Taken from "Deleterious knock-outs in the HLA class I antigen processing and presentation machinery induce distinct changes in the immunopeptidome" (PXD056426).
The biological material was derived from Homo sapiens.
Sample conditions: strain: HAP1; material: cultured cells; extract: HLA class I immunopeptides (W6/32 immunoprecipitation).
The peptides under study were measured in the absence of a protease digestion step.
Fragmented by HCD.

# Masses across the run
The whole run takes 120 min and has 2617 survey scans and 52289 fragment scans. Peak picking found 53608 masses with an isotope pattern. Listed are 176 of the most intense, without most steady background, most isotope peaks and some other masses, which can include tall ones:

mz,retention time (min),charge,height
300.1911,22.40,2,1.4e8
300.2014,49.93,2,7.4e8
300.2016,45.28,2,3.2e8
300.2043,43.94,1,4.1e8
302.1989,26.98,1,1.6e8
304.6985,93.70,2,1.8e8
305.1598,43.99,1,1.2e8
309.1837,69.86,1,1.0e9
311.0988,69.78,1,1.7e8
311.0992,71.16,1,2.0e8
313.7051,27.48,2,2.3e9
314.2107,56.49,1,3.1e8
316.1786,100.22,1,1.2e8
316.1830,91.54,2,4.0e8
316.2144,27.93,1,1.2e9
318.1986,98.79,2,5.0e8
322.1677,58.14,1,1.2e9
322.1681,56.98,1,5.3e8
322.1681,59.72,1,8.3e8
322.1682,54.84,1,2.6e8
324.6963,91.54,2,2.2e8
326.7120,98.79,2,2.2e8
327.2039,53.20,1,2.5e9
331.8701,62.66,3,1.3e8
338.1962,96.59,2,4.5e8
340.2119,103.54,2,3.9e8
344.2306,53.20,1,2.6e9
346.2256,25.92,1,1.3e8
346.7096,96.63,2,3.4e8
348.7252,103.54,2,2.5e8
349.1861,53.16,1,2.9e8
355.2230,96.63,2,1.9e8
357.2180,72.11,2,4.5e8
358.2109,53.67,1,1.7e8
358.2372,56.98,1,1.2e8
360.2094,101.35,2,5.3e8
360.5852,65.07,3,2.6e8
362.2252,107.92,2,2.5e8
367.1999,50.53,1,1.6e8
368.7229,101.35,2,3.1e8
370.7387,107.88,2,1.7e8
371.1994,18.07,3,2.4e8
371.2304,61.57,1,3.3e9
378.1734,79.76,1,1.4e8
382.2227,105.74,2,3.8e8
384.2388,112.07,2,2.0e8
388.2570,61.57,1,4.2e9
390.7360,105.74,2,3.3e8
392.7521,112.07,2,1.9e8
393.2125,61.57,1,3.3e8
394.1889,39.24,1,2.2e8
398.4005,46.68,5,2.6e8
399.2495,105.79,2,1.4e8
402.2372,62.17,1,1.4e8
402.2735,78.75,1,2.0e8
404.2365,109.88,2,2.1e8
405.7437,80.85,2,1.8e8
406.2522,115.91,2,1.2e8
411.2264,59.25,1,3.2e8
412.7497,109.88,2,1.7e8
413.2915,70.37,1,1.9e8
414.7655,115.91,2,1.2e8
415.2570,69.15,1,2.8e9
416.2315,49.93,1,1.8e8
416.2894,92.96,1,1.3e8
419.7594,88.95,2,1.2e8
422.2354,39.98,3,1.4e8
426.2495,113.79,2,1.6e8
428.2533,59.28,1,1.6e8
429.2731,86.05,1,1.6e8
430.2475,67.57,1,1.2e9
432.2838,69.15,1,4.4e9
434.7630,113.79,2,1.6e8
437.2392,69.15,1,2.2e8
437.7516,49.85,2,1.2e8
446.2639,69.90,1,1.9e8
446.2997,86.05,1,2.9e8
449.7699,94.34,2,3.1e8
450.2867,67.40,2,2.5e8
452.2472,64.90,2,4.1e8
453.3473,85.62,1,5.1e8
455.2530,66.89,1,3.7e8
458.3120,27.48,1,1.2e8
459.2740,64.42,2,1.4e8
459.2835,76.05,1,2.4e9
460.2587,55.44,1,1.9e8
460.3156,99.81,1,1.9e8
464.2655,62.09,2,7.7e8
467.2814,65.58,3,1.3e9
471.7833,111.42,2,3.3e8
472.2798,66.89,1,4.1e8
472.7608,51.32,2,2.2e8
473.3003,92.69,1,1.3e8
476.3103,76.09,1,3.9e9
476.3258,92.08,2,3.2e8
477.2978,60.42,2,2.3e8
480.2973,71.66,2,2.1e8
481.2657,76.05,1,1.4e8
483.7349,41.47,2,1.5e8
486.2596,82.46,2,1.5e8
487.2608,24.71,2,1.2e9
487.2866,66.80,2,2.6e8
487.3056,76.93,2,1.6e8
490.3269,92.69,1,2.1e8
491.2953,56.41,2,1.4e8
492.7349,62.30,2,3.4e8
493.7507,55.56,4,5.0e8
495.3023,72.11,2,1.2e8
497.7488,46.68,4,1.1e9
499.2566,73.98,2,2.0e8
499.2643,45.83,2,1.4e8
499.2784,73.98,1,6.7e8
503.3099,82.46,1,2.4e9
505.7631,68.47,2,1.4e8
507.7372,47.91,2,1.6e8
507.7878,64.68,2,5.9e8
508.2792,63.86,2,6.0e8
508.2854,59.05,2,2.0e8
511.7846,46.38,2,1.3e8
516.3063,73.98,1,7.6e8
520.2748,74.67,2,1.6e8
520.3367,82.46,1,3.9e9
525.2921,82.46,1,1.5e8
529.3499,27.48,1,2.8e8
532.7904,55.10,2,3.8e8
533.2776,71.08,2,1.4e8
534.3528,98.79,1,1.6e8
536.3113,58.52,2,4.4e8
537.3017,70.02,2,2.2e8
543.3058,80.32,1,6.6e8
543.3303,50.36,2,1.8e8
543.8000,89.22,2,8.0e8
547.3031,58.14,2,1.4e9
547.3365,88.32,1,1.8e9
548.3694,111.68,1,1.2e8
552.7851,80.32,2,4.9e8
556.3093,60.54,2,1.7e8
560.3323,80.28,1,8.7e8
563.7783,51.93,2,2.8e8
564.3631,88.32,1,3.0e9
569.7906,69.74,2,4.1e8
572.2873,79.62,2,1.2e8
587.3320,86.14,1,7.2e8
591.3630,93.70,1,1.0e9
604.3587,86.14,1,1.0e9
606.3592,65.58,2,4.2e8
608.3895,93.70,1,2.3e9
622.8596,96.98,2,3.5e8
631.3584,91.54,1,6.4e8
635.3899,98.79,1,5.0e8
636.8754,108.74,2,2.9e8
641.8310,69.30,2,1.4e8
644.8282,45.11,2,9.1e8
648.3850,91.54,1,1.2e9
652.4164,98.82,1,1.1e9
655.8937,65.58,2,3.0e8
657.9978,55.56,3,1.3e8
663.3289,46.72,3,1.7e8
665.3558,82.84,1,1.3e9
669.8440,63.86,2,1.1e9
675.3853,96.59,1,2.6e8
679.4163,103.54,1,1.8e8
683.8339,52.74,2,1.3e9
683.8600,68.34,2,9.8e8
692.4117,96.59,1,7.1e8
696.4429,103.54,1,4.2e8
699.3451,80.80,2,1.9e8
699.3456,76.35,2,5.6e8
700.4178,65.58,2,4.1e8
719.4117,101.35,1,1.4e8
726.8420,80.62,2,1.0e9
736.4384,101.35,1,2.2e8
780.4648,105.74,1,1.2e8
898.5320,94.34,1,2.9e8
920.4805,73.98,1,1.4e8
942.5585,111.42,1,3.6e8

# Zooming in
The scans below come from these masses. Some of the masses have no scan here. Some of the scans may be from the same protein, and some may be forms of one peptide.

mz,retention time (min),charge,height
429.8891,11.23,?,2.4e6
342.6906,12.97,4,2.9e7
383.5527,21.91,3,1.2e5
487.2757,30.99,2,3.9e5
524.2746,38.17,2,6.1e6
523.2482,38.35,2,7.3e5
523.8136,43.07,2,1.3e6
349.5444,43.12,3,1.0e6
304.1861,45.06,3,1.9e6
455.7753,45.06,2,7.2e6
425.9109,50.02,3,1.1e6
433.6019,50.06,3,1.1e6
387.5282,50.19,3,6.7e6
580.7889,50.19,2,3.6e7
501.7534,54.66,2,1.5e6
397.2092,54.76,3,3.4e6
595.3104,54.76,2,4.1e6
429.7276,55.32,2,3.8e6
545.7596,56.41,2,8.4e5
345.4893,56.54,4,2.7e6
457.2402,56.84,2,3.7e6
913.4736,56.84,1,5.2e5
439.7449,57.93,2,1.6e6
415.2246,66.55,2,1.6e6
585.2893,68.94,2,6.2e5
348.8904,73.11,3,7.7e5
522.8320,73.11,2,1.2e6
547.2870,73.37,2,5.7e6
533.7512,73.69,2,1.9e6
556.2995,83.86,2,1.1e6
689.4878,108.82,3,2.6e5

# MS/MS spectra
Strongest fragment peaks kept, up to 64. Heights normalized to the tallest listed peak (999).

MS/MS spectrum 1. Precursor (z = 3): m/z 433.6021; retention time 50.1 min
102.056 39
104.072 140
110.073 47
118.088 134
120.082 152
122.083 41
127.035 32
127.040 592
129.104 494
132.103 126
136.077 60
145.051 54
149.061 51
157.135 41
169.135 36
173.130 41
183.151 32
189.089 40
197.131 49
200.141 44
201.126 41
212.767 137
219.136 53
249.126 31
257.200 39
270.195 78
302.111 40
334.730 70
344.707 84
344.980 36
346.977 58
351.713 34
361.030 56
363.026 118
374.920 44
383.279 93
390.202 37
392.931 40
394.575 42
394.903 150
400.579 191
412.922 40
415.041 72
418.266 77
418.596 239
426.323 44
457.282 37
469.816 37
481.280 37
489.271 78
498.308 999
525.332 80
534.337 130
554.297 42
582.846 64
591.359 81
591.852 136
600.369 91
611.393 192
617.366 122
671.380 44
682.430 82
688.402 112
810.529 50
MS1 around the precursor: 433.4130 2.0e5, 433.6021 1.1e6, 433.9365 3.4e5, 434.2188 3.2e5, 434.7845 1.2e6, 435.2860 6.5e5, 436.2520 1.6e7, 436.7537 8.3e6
Peaks accounted for: {"y1": 118.09, "y4": 489.27, "y5": 617.37, "y6": 688.40, "y6^2": 344.71, "b2": 270.20, "b3": 383.28, "b4": 498.31, "b5": 611.39, "b6": 682.43, "b7": 810.53, "b8^2": 469.82, "b9^2": 534.34, "b10^2": 591.36, "y6-NH3": 671.38, "b4-NH3": 481.28, "b9-H2O^2": 525.33, "b10-NH3^2": 582.85, "int. AKKE": 457.28, "imm(E)": 102.06}
Best hit: RLLDIAKKENV, probability 0.99
Protein: Replication factor C subunit 4 (RFC4, P35249)

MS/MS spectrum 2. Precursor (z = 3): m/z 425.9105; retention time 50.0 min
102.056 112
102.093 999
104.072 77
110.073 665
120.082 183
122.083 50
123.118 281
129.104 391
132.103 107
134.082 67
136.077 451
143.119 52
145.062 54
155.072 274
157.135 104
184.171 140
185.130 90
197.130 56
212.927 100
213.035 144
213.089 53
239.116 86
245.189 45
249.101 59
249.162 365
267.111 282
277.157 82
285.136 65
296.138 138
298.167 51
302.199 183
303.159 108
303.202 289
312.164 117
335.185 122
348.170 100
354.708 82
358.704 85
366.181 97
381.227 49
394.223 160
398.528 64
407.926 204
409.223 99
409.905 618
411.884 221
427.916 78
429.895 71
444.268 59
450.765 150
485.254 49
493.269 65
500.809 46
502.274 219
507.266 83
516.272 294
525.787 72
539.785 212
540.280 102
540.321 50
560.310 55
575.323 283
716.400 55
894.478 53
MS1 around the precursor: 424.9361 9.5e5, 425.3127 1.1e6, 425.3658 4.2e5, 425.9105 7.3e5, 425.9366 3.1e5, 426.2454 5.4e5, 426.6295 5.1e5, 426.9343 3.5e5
Peaks accounted for: {"y1": 132.10, "y2": 245.19, "y5": 540.32, "b2": 267.11, "b3": 366.18, "b5^2": 312.16, "b8": 894.48, "b9^2": 516.27, "b2-H2O": 249.10, "b3-H2O": 348.17, "b5-H2O^2": 303.16, "b9-H2O^2": 507.27, "a2": 239.12, "int. GTH": 296.14, "int. IGTH": 409.22, "imm(E)": 102.06, "imm(H)": 110.07}
Best hit: HEVKEIGTHIL, probability 0.99
Protein: Trafficking protein particle complex subunit 13 (TRAPPC13, A5PLN9)

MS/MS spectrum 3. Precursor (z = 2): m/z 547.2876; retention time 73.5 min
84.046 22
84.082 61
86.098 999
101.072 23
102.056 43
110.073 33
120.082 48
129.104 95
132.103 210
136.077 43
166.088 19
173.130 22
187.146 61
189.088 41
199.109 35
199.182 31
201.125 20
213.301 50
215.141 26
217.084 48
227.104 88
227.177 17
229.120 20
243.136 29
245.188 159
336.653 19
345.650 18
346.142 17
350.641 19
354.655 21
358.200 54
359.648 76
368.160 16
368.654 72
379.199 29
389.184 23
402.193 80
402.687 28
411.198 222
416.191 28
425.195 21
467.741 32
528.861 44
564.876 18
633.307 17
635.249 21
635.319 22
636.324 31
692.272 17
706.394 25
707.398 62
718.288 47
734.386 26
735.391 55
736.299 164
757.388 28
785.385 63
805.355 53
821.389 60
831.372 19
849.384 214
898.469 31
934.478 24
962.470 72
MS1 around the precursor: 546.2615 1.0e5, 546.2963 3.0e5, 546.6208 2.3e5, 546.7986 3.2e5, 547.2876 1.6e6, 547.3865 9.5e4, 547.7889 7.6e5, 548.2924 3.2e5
Peaks accounted for: {"y1": 132.10, "y2": 245.19, "b2": 217.08, "b5": 635.25, "b6": 736.30, "b6^2": 368.65, "b7": 849.38, "b7^2": 425.20, "b8": 962.47, "y2-H2O": 227.18, "b6-H2O": 718.29, "b6-H2O^2": 359.65, "b7-CH4SO": 785.39, "b7-H2O": 831.37, "b7-H2O^2": 416.19, "b8-CH4SO": 898.47, "a2": 189.09, "a7": 821.39, "a8": 934.48, "int. TL-CO": 187.15, "int. TL": 215.14, "imm(E-H2O)": 84.05, "imm(L/I)": 86.10, "imm(E)": 102.06}
Best hit: SEDRM[Oxidation]TLLL, probability 0.99
Protein: Centromere protein H (CENPH, Q9H3R5)

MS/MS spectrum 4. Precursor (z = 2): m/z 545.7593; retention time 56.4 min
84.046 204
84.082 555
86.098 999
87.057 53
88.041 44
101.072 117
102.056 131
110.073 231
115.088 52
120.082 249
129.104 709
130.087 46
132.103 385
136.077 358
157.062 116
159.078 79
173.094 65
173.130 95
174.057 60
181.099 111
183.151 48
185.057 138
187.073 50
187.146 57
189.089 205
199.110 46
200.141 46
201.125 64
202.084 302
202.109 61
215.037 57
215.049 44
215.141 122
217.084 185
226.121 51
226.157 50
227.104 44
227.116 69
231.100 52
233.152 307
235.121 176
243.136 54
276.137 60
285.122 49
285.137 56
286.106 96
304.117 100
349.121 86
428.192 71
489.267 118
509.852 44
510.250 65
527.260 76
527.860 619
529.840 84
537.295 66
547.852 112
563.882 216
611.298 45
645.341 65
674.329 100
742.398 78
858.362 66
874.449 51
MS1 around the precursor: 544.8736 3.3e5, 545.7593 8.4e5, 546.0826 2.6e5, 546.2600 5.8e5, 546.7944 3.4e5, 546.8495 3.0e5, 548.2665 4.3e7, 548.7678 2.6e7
Peaks accounted for: {"y1": 132.10, "y2": 233.15, "y5": 645.34, "y6": 742.40, "b2": 202.08, "b3": 349.12, "b7": 858.36, "y2-H2O": 215.14, "b2-NH3": 185.06, "b3-CH4SO": 285.12, "int. PHFQ": 510.25, "int. PHFQT": 611.30, "imm(Q-NH3)": 84.05, "imm(L/I)": 86.10, "imm(N)": 87.06, "imm(Q)": 101.07, "imm(H)": 110.07, "imm(F)": 120.08}
Best hit: SNM[Oxidation]PHFQTL, probability 0.99
Protein: Centrosomal protein of 70 kDa (CEP70, Q8NHQ1)

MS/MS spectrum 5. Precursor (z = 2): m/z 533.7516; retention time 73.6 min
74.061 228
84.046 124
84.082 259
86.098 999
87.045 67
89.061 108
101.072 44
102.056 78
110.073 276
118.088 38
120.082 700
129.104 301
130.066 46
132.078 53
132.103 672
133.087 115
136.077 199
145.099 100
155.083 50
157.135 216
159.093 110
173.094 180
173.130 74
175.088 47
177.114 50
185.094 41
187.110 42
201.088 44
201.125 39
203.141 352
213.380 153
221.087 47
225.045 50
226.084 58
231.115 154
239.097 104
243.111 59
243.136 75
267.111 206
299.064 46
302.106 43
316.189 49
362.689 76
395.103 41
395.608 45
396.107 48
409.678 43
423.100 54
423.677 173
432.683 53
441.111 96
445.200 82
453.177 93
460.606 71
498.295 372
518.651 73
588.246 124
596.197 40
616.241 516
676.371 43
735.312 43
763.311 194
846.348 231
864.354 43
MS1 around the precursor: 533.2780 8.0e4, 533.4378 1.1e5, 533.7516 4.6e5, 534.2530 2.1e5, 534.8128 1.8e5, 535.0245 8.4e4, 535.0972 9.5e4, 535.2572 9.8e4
Peaks accounted for: {"y1": 132.10, "y2": 203.14, "b2": 267.11, "b4": 453.18, "b5": 616.24, "b6": 763.31, "b7": 864.35, "b7^2": 432.68, "b7-H2O": 846.35, "b7-H2O^2": 423.68, "a5": 588.25, "a6": 735.31, "int. TA-CO": 145.10, "int. TA-H2O": 155.08, "int. TA": 173.09, "imm(T)": 74.06, "imm(E-H2O)": 84.05, "imm(L/I)": 86.10, "imm(E)": 102.06, "imm(H)": 110.07, "imm(F)": 120.08, "imm(Y)": 136.08}
Best hit: HEEGYFTAI, probability 0.99
Protein: Tyrosyl-DNA phosphodiesterase 2 (TDP2, O95551)

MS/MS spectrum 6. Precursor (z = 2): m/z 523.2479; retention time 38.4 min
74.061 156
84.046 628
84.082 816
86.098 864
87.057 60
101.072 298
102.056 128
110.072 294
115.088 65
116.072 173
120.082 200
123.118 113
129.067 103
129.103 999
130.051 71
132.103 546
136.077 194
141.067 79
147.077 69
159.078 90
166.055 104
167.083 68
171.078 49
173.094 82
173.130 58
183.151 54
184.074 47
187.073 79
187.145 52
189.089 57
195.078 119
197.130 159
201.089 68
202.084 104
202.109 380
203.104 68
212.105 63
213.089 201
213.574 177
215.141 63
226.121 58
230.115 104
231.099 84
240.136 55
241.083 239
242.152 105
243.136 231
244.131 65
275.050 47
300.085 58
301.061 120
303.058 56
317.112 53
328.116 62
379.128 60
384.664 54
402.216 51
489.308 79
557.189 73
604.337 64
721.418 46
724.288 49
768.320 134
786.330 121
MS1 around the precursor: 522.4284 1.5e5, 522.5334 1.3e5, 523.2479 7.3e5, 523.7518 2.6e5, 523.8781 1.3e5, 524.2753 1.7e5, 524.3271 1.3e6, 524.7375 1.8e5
Peaks accounted for: {"y1": 132.10, "y4": 489.31, "y5": 604.34, "b2": 241.08, "b3": 328.12, "b5": 557.19, "b7": 786.33, "y2-H2O": 242.15, "y2-NH3": 243.14, "b7-H2O": 768.32, "b7-H2O^2": 384.66, "a1": 84.05, "a2": 213.09, "int. SND": 317.11, "imm(T)": 74.06, "imm(K-NH3)": 84.08, "imm(L/I)": 86.10, "imm(N)": 87.06, "imm(Q)": 101.07, "imm(E)": 102.06}
Best hit: [Gln->pyro-Glu]-QESNDKTQL, probability 0.99
Protein: Anaphase-promoting complex subunit 1 (ANAPC1, Q9H1A4)

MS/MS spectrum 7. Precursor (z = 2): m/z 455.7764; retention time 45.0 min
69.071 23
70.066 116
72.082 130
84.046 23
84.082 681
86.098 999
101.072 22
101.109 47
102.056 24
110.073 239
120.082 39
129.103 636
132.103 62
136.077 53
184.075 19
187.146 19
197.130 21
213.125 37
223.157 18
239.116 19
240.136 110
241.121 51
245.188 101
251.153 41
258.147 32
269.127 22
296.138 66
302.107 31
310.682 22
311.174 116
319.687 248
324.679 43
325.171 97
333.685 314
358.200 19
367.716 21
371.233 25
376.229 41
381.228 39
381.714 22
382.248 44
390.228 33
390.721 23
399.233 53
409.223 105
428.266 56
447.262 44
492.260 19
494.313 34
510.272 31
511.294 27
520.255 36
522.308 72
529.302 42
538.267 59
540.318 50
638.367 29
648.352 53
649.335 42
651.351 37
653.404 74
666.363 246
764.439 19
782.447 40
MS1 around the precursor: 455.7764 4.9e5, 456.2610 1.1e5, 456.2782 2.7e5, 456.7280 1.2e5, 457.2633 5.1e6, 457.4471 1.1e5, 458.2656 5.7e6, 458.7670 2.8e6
Against scan 2, this peptide measures about 365.17 Da lighter. The peaks in common include that scan's y1, y2 and y5. Shifted by that mass, divided by the ion's charge: scan 2's b8 to 529.30 (b5 here), b9^2 to 333.69 (b6^2 here).
Peaks accounted for: {"y1": 132.10, "y2": 245.19, "y3": 382.25, "y5": 540.32, "y6": 653.40, "y7": 782.45, "b2": 258.15, "b3": 371.23, "b5": 529.30, "b6": 666.36, "b6^2": 333.69, "b7^2": 390.23, "y5-H2O": 522.31, "y7-H2O": 764.44, "b2-H2O": 240.14, "b2-NH3": 241.12, "b5-H2O": 511.29, "b6-H2O": 648.35, "b6-NH3": 649.34, "b6-H2O^2": 324.68, "b6-NH3^2": 325.17, "b7-NH3^2": 381.71, "a1": 101.11, "a6": 638.37, "precursor-NH3^2": 447.26, "int. HI-CO": 223.16, "int. TH": 239.12, "int. HI": 251.15, "int. GTH": 296.14, "int. IGTH": 409.22, "imm(E-H2O)": 84.05, "imm(K-NH3)": 84.08, "imm(L/I)": 86.10, "imm(E)": 102.06, "imm(H)": 110.07}
Best hit: KEIGTHIL, probability 0.99
Protein: Trafficking protein particle complex subunit 13 (TRAPPC13, A5PLN9)

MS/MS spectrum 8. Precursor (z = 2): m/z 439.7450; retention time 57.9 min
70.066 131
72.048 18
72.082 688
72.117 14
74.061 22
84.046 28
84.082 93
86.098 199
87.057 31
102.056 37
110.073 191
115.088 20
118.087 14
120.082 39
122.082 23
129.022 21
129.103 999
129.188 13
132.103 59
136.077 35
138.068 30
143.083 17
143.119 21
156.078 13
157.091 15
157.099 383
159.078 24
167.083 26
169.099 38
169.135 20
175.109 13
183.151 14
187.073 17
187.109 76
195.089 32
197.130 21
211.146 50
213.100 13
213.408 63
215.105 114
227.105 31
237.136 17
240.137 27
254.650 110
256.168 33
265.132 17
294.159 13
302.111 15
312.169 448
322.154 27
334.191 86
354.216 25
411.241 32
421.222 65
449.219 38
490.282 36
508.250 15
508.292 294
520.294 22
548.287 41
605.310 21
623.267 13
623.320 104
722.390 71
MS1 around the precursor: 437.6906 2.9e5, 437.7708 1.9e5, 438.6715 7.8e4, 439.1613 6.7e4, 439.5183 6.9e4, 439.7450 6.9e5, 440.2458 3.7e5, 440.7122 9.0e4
Peaks accounted for: {"y1": 118.09, "y2": 175.11, "y3": 312.17, "y4": 411.24, "y5": 508.29, "y5^2": 254.65, "y6": 623.32, "y7": 722.39, "b2": 157.10, "b3": 256.17, "y3-H2O": 294.16, "y6-H2O": 605.31, "a2": 129.10, "int. PV-CO": 169.14, "int. VD-CO": 187.11, "int. HG": 195.09, "int. PV": 197.13, "int. VD": 215.11, "int. VH": 237.14, "int. PVH": 334.19, "int. DPVH": 449.22, "imm(P)": 70.07, "imm(V)": 72.08, "imm(H)": 110.07}
Best hit: GVVDPVHGV, probability 0.99
Protein: Epiplakin (EPPK1, P58107)

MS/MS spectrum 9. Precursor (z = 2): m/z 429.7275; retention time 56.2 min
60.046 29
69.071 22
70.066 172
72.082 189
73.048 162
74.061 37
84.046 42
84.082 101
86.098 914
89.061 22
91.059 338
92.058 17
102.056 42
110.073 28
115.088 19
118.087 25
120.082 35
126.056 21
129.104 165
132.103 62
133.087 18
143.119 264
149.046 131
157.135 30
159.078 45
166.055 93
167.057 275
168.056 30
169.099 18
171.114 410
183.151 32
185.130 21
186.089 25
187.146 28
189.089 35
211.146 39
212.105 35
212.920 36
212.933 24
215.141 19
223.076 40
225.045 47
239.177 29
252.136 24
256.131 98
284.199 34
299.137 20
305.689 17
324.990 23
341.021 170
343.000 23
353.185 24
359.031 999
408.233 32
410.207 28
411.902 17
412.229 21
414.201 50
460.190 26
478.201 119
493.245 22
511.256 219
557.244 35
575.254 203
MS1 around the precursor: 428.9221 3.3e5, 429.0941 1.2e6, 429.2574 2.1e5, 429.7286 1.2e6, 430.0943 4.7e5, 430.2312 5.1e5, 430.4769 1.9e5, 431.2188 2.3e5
Peaks accounted for: {"y1": 166.06, "y2": 223.08, "y5": 478.20, "y6": 575.25, "b2": 171.11, "b3": 284.20, "y1-CH4SO": 102.06, "y2-CH4SO": 159.08, "y5-CH4SO": 414.20, "y5-H2O": 460.19, "y6-CH4SO": 511.26, "y6-H2O": 557.24, "a2": 143.12, "int. PPG": 252.14, "int. PGT": 256.13, "int. PPGT": 353.19, "int. PPGTG": 410.21, "imm(P)": 70.07, "imm(V)": 72.08, "imm(T)": 74.06, "imm(L/I)": 86.10}
Best hit: AVIPPGTGM[Oxidation], probability 0.99
Protein: Iron-responsive element-binding protein 2 (IREB2, P48200)

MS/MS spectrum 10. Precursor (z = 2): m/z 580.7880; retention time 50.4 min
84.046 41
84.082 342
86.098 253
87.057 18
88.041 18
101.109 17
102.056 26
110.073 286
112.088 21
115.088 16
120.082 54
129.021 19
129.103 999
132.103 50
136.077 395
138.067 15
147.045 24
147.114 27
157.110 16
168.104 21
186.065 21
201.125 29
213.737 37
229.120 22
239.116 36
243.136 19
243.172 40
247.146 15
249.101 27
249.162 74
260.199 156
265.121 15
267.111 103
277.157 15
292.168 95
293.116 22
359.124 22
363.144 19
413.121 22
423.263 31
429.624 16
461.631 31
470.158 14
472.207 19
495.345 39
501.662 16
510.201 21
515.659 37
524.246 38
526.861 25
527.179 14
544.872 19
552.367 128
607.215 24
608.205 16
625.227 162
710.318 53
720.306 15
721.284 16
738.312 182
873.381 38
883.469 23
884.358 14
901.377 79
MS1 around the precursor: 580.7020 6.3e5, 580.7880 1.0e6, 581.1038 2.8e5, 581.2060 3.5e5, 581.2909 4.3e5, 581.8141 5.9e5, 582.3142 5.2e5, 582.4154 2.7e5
Peaks accounted for: {"y1": 132.10, "y2": 260.20, "y3": 423.26, "b2": 267.11, "b4": 510.20, "b5": 625.23, "b6": 738.31, "b7": 901.38, "y2-NH3": 243.17, "b2-H2O": 249.10, "b3-H2O": 363.14, "b5-H2O": 607.22, "b5-NH3": 608.21, "b6-H2O": 720.31, "b6-NH3": 721.28, "b7-NH3": 884.36, "a2": 239.12, "a6": 710.32, "a7": 873.38, "int. DI-CO": 201.13, "int. DI": 229.12, "int. IY-CO": 249.16, "int. IY": 277.16, "int. YK": 292.17, "int. NED": 359.12, "int. NEDI": 472.21, "imm(E-H2O)": 84.05, "imm(K-NH3)": 84.08, "imm(L/I)": 86.10, "imm(N)": 87.06, "imm(D)": 88.04, "imm(K)": 101.11, "imm(E)": 102.06, "imm(H)": 110.07, "imm(Y)": 136.08}
Best hit: HENEDIYKL, probability 0.99
Protein: Importin subunit alpha-3 (KPNA4, O00629) (or a close relative)

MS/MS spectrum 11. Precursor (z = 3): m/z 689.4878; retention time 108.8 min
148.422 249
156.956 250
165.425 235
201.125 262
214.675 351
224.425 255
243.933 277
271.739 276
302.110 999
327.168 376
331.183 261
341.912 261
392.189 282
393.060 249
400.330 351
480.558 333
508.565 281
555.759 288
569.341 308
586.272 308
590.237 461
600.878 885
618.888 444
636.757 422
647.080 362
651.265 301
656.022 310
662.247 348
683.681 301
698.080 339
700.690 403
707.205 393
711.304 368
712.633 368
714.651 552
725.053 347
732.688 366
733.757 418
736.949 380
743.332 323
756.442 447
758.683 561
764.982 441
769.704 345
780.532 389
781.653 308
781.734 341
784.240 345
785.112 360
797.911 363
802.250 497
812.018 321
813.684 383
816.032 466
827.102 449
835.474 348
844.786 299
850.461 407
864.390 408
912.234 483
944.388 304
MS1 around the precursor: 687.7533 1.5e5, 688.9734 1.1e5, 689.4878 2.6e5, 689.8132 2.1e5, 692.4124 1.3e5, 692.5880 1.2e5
Peaks accounted for: -
Best hit: no reliable match

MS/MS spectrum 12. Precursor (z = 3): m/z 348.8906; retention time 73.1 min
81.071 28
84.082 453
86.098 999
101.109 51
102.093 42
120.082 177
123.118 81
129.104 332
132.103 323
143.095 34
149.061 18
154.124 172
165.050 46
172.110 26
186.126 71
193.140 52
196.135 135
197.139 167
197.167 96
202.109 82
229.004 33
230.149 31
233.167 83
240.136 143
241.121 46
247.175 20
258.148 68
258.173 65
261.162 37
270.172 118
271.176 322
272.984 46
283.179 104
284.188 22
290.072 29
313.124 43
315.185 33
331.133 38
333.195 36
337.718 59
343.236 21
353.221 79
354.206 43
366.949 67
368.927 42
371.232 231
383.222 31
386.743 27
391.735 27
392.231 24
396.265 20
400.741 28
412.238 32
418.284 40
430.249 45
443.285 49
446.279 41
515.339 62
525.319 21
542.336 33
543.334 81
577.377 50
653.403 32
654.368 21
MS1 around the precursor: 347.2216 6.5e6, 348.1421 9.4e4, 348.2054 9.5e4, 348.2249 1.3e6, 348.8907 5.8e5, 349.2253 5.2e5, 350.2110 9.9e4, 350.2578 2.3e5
Peaks accounted for: {"y1": 132.10, "y5": 577.38, "y6^2": 337.72, "b2": 258.15, "b3": 371.23, "b6": 653.40, "b7^2": 400.74, "b2-H2O": 240.14, "b2-NH3": 241.12, "b3-H2O": 353.22, "b3-NH3": 354.21, "b7-H2O^2": 391.74, "b7-NH3^2": 392.23, "a1": 101.11, "a2": 230.15, "a3": 343.24, "int. GK": 186.13, "int. FL-CO": 233.17, "int. FL": 261.16, "int. PGK": 283.18, "int. GKF": 333.20, "int. LPGK": 396.27, "int. PGKF": 430.25, "int. GKFL": 446.28, "int. PGKFL": 543.33, "imm(K-NH3)": 84.08, "imm(L/I)": 86.10, "imm(F)": 120.08}
Best hit: KELPGKFLL, probability 0.99
Protein: Transcription elongation factor SPT6 (SUPT6H, Q7KZ85)

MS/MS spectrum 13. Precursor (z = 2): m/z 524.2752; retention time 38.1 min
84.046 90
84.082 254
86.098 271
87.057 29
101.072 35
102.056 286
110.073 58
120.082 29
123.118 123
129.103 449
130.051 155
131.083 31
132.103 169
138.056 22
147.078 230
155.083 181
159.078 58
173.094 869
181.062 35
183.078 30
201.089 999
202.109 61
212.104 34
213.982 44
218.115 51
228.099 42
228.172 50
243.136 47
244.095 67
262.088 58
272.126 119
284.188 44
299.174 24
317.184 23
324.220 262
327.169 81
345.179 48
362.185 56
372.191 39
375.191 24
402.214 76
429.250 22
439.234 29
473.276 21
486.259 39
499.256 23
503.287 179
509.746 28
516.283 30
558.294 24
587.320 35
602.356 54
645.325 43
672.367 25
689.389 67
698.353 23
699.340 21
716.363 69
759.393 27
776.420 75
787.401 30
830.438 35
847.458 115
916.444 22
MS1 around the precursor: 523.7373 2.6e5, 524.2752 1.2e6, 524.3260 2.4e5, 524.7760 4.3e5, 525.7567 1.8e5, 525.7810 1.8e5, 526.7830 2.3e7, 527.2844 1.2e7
Peaks accounted for: {"y1": 132.10, "y3": 375.19, "y4": 503.29, "y5": 602.36, "y6": 689.39, "y7": 776.42, "y8": 847.46, "b2": 201.09, "b3": 272.13, "b8": 787.40, "b9": 916.44, "y2-H2O": 243.14, "y4-NH3": 486.26, "y6-NH3": 672.37, "y7-NH3": 759.39, "y8-NH3": 830.44, "b2-H2O": 183.08, "a2": 173.09, "int. AS-CO": 131.08, "int. AS": 159.08, "int. VK": 228.17, "int. NE": 244.10, "int. ASSV": 345.18, "int. KNE": 372.19, "int. SVKN": 429.25, "imm(E-H2O)": 84.05, "imm(K-NH3)": 84.08, "imm(L/I)": 86.10, "imm(N)": 87.06, "imm(E)": 102.06}
Best hit: AEASSVKNEL, probability 0.99
Protein: Chromodomain-helicase-DNA-binding protein 7 (CHD7, Q9P2D1)

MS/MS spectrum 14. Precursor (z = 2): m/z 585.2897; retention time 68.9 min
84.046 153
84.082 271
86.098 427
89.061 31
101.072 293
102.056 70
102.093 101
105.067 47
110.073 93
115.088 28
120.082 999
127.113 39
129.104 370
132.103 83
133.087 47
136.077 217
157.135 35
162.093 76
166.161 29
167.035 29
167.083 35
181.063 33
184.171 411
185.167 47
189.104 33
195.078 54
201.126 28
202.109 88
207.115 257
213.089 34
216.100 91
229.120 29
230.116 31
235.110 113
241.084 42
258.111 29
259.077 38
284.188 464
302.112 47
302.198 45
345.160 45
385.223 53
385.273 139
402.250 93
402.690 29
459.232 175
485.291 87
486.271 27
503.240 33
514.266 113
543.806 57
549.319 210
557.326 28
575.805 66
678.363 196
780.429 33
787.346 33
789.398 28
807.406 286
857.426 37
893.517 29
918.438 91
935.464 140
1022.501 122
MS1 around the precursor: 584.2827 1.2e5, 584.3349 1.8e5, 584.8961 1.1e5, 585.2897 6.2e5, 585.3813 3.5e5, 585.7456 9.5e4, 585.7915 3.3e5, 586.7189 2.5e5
Peaks accounted for: {"y1": 132.10, "y3": 402.25, "y4": 549.32, "y5": 678.36, "y6": 807.41, "y7": 935.46, "y8": 1022.50, "b2": 235.11, "y2-NH3": 229.12, "y3-NH3": 385.22, "y6-H2O": 789.40, "y7-NH3": 918.44, "y7-H2O^2": 459.23, "y8-NH3^2": 503.24, "b3-H2O": 345.16, "a2": 207.12, "int. SQ": 216.10, "int. QE-CO": 230.12, "int. QE": 258.11, "imm(E-H2O)": 84.05, "imm(L/I)": 86.10, "imm(Q)": 101.07, "imm(E)": 102.06, "imm(F)": 120.08}
Best hit: FSQEEFRNL, probability 0.99
Protein: Nuclear pore complex protein Nup160 (NUP160, Q12769)

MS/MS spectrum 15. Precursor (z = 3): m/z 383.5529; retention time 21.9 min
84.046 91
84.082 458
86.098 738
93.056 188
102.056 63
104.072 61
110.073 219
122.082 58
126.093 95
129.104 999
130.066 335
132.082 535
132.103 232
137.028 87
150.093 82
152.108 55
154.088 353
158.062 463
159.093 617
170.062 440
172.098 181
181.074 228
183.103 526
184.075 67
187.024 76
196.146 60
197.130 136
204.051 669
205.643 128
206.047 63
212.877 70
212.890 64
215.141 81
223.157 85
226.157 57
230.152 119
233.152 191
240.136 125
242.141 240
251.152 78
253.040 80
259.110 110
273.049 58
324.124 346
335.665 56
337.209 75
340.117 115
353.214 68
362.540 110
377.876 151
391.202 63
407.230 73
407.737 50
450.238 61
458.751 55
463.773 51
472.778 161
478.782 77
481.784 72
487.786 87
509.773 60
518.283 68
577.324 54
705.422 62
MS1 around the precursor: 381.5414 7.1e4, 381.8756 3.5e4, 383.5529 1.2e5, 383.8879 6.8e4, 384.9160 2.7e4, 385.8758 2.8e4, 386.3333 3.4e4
Peaks accounted for: {"y1": 132.10, "y2": 233.15, "y5": 577.32, "y6": 705.42, "y6^2": 353.21, "y8^2": 481.78, "b7^2": 458.75, "y2-H2O": 215.14, "y8-H2O^2": 472.78, "b5-NH3^2": 335.67, "b7-NH3^2": 450.24, "precursor-NH3^3": 377.88, "imm(E-H2O)": 84.05, "imm(K-NH3)": 84.08, "imm(L/I)": 86.10, "imm(E)": 102.06, "imm(W)": 159.09}
Best hit: WEKKDTKTL, probability 0.99
Protein: Intermembrane lipid transfer protein VPS13A (VPS13A, Q96RL7)

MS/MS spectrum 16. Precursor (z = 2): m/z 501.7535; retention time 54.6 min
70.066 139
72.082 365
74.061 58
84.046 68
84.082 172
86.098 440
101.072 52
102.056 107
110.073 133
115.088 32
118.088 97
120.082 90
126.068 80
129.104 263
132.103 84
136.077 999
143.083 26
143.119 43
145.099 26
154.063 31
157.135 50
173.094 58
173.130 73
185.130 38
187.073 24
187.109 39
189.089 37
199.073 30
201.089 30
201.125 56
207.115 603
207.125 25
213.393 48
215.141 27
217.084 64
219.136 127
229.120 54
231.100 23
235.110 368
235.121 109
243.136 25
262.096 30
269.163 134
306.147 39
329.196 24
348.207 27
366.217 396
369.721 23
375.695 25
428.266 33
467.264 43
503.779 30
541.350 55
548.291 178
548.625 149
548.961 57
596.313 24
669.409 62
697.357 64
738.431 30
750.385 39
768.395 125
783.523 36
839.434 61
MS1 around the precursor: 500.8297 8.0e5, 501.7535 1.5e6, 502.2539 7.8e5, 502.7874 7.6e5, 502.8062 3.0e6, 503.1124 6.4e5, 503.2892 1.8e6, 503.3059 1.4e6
Peaks accounted for: {"y1": 132.10, "y2": 269.16, "y3": 366.22, "y4": 467.26, "y5": 596.31, "y6": 697.36, "y7": 768.40, "y8": 839.43, "b2": 235.11, "b3": 306.15, "y3-H2O": 348.21, "y7-H2O": 750.39, "y7-H2O^2": 375.70, "a2": 207.12, "int. AA-CO": 115.09, "int. AA": 143.08, "int. AT-CO": 145.10, "int. AT": 173.09, "int. PH-CO": 207.13, "int. TE": 231.10, "int. PH": 235.12, "imm(P)": 70.07, "imm(T)": 74.06, "imm(E-H2O)": 84.05, "imm(L/I)": 86.10, "imm(E)": 102.06, "imm(H)": 110.07, "imm(Y)": 136.08}
Best hit: YAATETPHL, probability 0.99
Protein: CBY1-interacting BAR domain-containing protein 1 (CIBAR1, A1XBS5)

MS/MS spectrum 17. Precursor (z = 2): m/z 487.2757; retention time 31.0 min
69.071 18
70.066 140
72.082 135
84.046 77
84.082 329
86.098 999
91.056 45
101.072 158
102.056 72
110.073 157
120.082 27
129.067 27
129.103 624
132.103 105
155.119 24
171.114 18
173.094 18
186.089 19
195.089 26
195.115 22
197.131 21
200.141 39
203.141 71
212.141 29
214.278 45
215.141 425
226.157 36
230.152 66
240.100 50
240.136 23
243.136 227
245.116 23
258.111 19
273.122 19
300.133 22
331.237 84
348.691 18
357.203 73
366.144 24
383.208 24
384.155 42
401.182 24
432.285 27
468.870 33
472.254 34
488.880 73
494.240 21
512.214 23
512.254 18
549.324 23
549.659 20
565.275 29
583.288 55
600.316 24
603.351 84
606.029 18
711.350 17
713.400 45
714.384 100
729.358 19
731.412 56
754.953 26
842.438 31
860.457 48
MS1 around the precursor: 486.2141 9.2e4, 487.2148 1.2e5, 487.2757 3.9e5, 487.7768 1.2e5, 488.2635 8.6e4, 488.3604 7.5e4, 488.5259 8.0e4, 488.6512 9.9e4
Peaks accounted for: {"y1": 132.10, "y2": 203.14, "y3": 331.24, "y4": 432.29, "y6": 603.35, "y7": 731.41, "y8": 860.46, "b2": 243.14, "b8": 842.44, "y7-H2O": 713.40, "y7-NH3": 714.38, "y7-H2O^2": 357.20, "a2": 215.14, "int. QG": 186.09, "int. KA": 200.14, "int. TK-H2O": 212.14, "int. TK": 230.15, "int. EQ-H2O": 240.10, "int. EQ": 258.11, "int. GNT": 273.12, "int. QGN": 300.13, "int. QGNT": 401.18, "imm(E-H2O)": 84.05, "imm(K-NH3)": 84.08, "imm(L/I)": 86.10, "imm(Q)": 101.07, "imm(E)": 102.06}
Best hit: IEQGNTKAL, probability 0.99
Protein: Exosome complex component RRP41 (EXOSC4, Q9NPD3)

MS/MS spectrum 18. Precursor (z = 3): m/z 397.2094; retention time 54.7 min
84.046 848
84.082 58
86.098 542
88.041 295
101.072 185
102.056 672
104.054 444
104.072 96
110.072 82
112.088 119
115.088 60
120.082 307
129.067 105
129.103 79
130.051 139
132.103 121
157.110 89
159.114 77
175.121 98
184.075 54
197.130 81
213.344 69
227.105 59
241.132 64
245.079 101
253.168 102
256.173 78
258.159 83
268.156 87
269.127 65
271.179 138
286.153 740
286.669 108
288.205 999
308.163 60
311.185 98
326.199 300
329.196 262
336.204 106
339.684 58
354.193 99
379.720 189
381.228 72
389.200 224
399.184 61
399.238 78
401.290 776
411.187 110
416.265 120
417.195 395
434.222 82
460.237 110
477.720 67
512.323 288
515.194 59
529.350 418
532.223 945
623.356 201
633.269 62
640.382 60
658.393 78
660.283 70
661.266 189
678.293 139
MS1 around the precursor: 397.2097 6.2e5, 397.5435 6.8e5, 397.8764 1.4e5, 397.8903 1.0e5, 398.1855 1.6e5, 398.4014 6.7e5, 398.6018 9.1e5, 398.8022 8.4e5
Peaks accounted for: {"y1": 132.10, "y6": 658.39, "b2": 286.15, "b3": 417.20, "b4": 532.22, "b5": 633.27, "y6-H2O": 640.38, "b2-NH3": 269.13, "b3-H2O": 399.18, "b4-NH3": 515.19, "a2": 258.16, "a3": 389.20, "int. TAR-H2O": 311.19, "int. TAR": 329.20, "imm(E-H2O)": 84.05, "imm(L/I)": 86.10, "imm(D)": 88.04, "imm(E)": 102.06, "imm(M)": 104.05, "imm(R-NH3)": 112.09}
Best hit: REMDTARTPL, probability 0.99
Protein: Cleavage and polyadenylation specificity factor subunit 6 (CPSF6, Q16630)

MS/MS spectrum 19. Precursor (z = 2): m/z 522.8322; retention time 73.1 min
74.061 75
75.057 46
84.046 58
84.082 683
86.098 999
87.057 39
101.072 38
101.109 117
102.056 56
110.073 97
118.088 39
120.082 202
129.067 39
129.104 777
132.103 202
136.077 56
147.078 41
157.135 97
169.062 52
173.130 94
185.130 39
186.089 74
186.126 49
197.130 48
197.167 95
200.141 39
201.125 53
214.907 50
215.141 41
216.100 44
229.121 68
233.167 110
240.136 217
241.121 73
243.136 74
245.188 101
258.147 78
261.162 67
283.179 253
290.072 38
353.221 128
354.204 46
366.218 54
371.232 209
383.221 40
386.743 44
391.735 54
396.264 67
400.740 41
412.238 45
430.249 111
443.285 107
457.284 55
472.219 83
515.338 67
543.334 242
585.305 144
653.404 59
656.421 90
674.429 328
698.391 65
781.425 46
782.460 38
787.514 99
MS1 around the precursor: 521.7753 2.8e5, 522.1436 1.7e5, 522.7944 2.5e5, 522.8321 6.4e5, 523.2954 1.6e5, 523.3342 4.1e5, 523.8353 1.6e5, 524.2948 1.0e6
The same neutral mass as scan 12, in a different charge state and at about the same time. The peaks in common include scan 12's b2, b3, b6, b7^2 and y1.
Peaks accounted for: {"y1": 132.10, "y2": 245.19, "y6": 674.43, "y7": 787.51, "b2": 258.15, "b3": 371.23, "b6": 653.40, "b7^2": 400.74, "b8^2": 457.28, "b2-H2O": 240.14, "b2-NH3": 241.12, "b3-H2O": 353.22, "b3-NH3": 354.20, "b7-H2O": 782.46, "b7-H2O^2": 391.74, "a1": 101.11, "int. PGK": 283.18, "int. LPGK": 396.26, "int. PGKF": 430.25, "int. PGKFL": 543.33, "imm(E-H2O)": 84.05, "imm(K-NH3)": 84.08, "imm(L/I)": 86.10, "imm(E)": 102.06, "imm(F)": 120.08}
Best hit: KELPGKFLL, probability 0.99
Protein: Transcription elongation factor SPT6 (SUPT6H, Q7KZ85)

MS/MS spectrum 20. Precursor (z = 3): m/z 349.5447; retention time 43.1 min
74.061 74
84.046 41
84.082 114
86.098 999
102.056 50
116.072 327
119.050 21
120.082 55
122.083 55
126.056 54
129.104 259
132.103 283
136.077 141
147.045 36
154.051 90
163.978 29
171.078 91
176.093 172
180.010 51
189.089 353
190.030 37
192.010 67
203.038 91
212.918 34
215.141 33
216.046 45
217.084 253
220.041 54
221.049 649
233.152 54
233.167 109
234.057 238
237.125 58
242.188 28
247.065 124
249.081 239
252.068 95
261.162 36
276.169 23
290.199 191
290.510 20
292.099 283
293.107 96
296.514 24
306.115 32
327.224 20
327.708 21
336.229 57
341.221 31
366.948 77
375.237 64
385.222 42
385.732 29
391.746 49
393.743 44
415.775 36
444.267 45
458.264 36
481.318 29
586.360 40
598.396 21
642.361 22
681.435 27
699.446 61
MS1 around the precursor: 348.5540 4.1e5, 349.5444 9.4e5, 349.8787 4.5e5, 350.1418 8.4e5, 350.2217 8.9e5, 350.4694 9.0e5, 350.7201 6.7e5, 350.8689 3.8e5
Peaks accounted for: {"y1": 132.10, "y2": 233.15, "y7^2": 415.78, "b2": 217.08, "b4": 458.26, "b5": 586.36, "y2-H2O": 215.14, "y6-H2O": 699.45, "a2": 189.09, "imm(T)": 74.06, "imm(E-H2O)": 84.05, "imm(K-NH3)": 84.08, "imm(L/I)": 86.10, "imm(E)": 102.06}
Best hit: SELKKEVTL, probability 0.99
Protein: Nuclear pore complex protein Nup160 (NUP160, Q12769)

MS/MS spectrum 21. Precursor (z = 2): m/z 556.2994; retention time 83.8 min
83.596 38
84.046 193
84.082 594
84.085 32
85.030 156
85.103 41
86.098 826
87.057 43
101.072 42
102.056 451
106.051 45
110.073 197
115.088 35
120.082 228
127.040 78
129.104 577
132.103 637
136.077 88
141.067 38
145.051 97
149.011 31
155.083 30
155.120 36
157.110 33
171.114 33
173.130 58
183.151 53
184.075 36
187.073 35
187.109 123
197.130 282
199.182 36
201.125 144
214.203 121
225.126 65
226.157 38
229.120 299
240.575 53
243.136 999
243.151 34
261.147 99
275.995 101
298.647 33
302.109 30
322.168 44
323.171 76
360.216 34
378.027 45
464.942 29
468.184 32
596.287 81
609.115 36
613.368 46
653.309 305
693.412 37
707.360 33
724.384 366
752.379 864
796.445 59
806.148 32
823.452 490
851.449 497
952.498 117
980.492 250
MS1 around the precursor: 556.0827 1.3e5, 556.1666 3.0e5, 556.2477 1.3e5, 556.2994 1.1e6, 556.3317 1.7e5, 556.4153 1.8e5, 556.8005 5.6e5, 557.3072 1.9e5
Peaks accounted for: {"y1": 132.10, "y2": 261.15, "y3": 360.22, "b4": 596.29, "b4^2": 298.65, "b5": 653.31, "b6": 752.38, "b7": 851.45, "b8": 980.49, "y2-H2O": 243.14, "a6": 724.38, "a7": 823.45, "a8": 952.50, "int. EG": 187.07, "int. VE-CO": 201.13, "int. VE": 229.12, "imm(E-H2O)": 84.05, "imm(L/I)": 86.10, "imm(E)": 102.06, "imm(F)": 120.08, "imm(Y)": 136.08}
Best hit: RFYEGVVEL, probability 0.99
Protein: Nuclear pore complex protein Nup155 (NUP155, O75694)

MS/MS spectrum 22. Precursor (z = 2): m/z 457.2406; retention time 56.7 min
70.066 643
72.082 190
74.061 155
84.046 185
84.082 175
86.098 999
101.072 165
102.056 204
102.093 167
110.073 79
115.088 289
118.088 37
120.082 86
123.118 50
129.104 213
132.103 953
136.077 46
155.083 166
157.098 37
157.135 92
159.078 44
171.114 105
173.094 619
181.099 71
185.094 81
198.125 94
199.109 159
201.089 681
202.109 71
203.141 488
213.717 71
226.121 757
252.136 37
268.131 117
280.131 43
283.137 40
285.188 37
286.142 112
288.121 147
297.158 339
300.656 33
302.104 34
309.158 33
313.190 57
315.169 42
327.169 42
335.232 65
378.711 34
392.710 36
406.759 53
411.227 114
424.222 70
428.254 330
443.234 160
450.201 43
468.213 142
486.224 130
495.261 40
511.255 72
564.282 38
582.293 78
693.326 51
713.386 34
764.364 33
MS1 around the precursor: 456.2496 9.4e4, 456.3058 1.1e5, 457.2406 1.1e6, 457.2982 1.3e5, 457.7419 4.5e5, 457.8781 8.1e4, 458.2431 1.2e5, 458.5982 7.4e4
Peaks accounted for: {"y1": 132.10, "y2": 203.14, "y4": 428.25, "y7": 713.39, "b2": 201.09, "b3": 288.12, "b5": 486.22, "y3-H2O": 313.19, "y4-NH3": 411.23, "b5-H2O": 468.21, "b7-H2O": 693.33, "b8-H2O": 764.36, "a2": 173.09, "int. SP-CO": 157.10, "int. PT-CO": 171.11, "int. PT-H2O": 181.10, "int. SP": 185.09, "int. PQ-CO": 198.13, "int. PT": 199.11, "int. PQ": 226.12, "int. SPT-H2O": 268.13, "int. SPT": 286.14, "int. PQA": 297.16, "int. TPQ-H2O": 309.16, "int. TPQ": 327.17, "int. PTPQ": 424.22, "int. PTPQA": 495.26, "imm(P)": 70.07, "imm(T)": 74.06, "imm(E-H2O)": 84.05, "imm(L/I)": 86.10, "imm(Q)": 101.07, "imm(E)": 102.06}
Best hit: AESPTPQAL, probability 0.99
Protein: Uroporphyrinogen-III synthase (Mgu, P10746)

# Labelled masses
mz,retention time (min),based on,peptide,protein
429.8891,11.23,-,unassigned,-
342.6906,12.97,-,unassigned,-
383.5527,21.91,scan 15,WEKKDTKTL,VPS13A
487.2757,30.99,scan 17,IEQGNTKAL,EXOSC4
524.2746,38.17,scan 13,AEASSVKNEL,CHD7
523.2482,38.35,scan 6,[Gln->pyro-Glu]-QESNDKTQL,ANAPC1
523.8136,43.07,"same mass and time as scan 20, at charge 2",SELKKEVTL,NUP160
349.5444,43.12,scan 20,SELKKEVTL,NUP160
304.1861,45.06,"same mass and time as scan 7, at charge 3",KEIGTHIL,TRAPPC13
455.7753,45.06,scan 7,KEIGTHIL,TRAPPC13
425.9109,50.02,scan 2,HEVKEIGTHIL,TRAPPC13
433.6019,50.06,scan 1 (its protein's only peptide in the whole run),RLLDIAKKENV,RFC4 (rests on one peptide)
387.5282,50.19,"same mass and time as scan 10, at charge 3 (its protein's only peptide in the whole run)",HENEDIYKL,KPNA4 (or a close relative) (rests on one peptide)
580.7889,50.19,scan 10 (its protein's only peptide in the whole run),HENEDIYKL,KPNA4 (or a close relative) (rests on one peptide)
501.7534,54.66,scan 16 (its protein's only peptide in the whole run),YAATETPHL,CIBAR1 (rests on one peptide)
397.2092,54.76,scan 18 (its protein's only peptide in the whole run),REMDTARTPL,CPSF6 (rests on one peptide)
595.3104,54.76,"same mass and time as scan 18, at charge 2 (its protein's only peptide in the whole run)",REMDTARTPL,CPSF6 (rests on one peptide)
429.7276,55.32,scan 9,AVIPPGTGM[Oxidation],IREB2
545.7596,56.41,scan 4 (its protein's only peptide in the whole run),SNM[Oxidation]PHFQTL,CEP70 (rests on one peptide)
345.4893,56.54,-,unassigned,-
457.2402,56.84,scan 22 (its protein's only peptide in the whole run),AESPTPQAL,Mgu (rests on one peptide)
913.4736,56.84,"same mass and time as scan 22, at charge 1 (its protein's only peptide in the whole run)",AESPTPQAL,Mgu (rests on one peptide)
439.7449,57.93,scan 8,GVVDPVHGV,EPPK1
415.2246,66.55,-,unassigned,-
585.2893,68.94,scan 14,FSQEEFRNL,NUP160
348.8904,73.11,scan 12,KELPGKFLL,SUPT6H
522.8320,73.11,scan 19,KELPGKFLL,SUPT6H
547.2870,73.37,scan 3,SEDRM[Oxidation]TLLL,CENPH
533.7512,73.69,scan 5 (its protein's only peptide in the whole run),HEEGYFTAI,TDP2 (rests on one peptide)
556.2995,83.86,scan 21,RFYEGVVEL,NUP155
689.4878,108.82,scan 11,unassigned,-

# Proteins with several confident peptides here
- Scans 2 and 7: 2 peptides of Trafficking protein particle complex subunit 13 (TRAPPC13, A5PLN9). These scans cover residues 134-144 of its 417 residues.
- Scans 14 and 20: 2 peptides of Nuclear pore complex protein Nup160 (NUP160, Q12769). These scans cover residues 492-500 and 515-523 of its 1436 residues.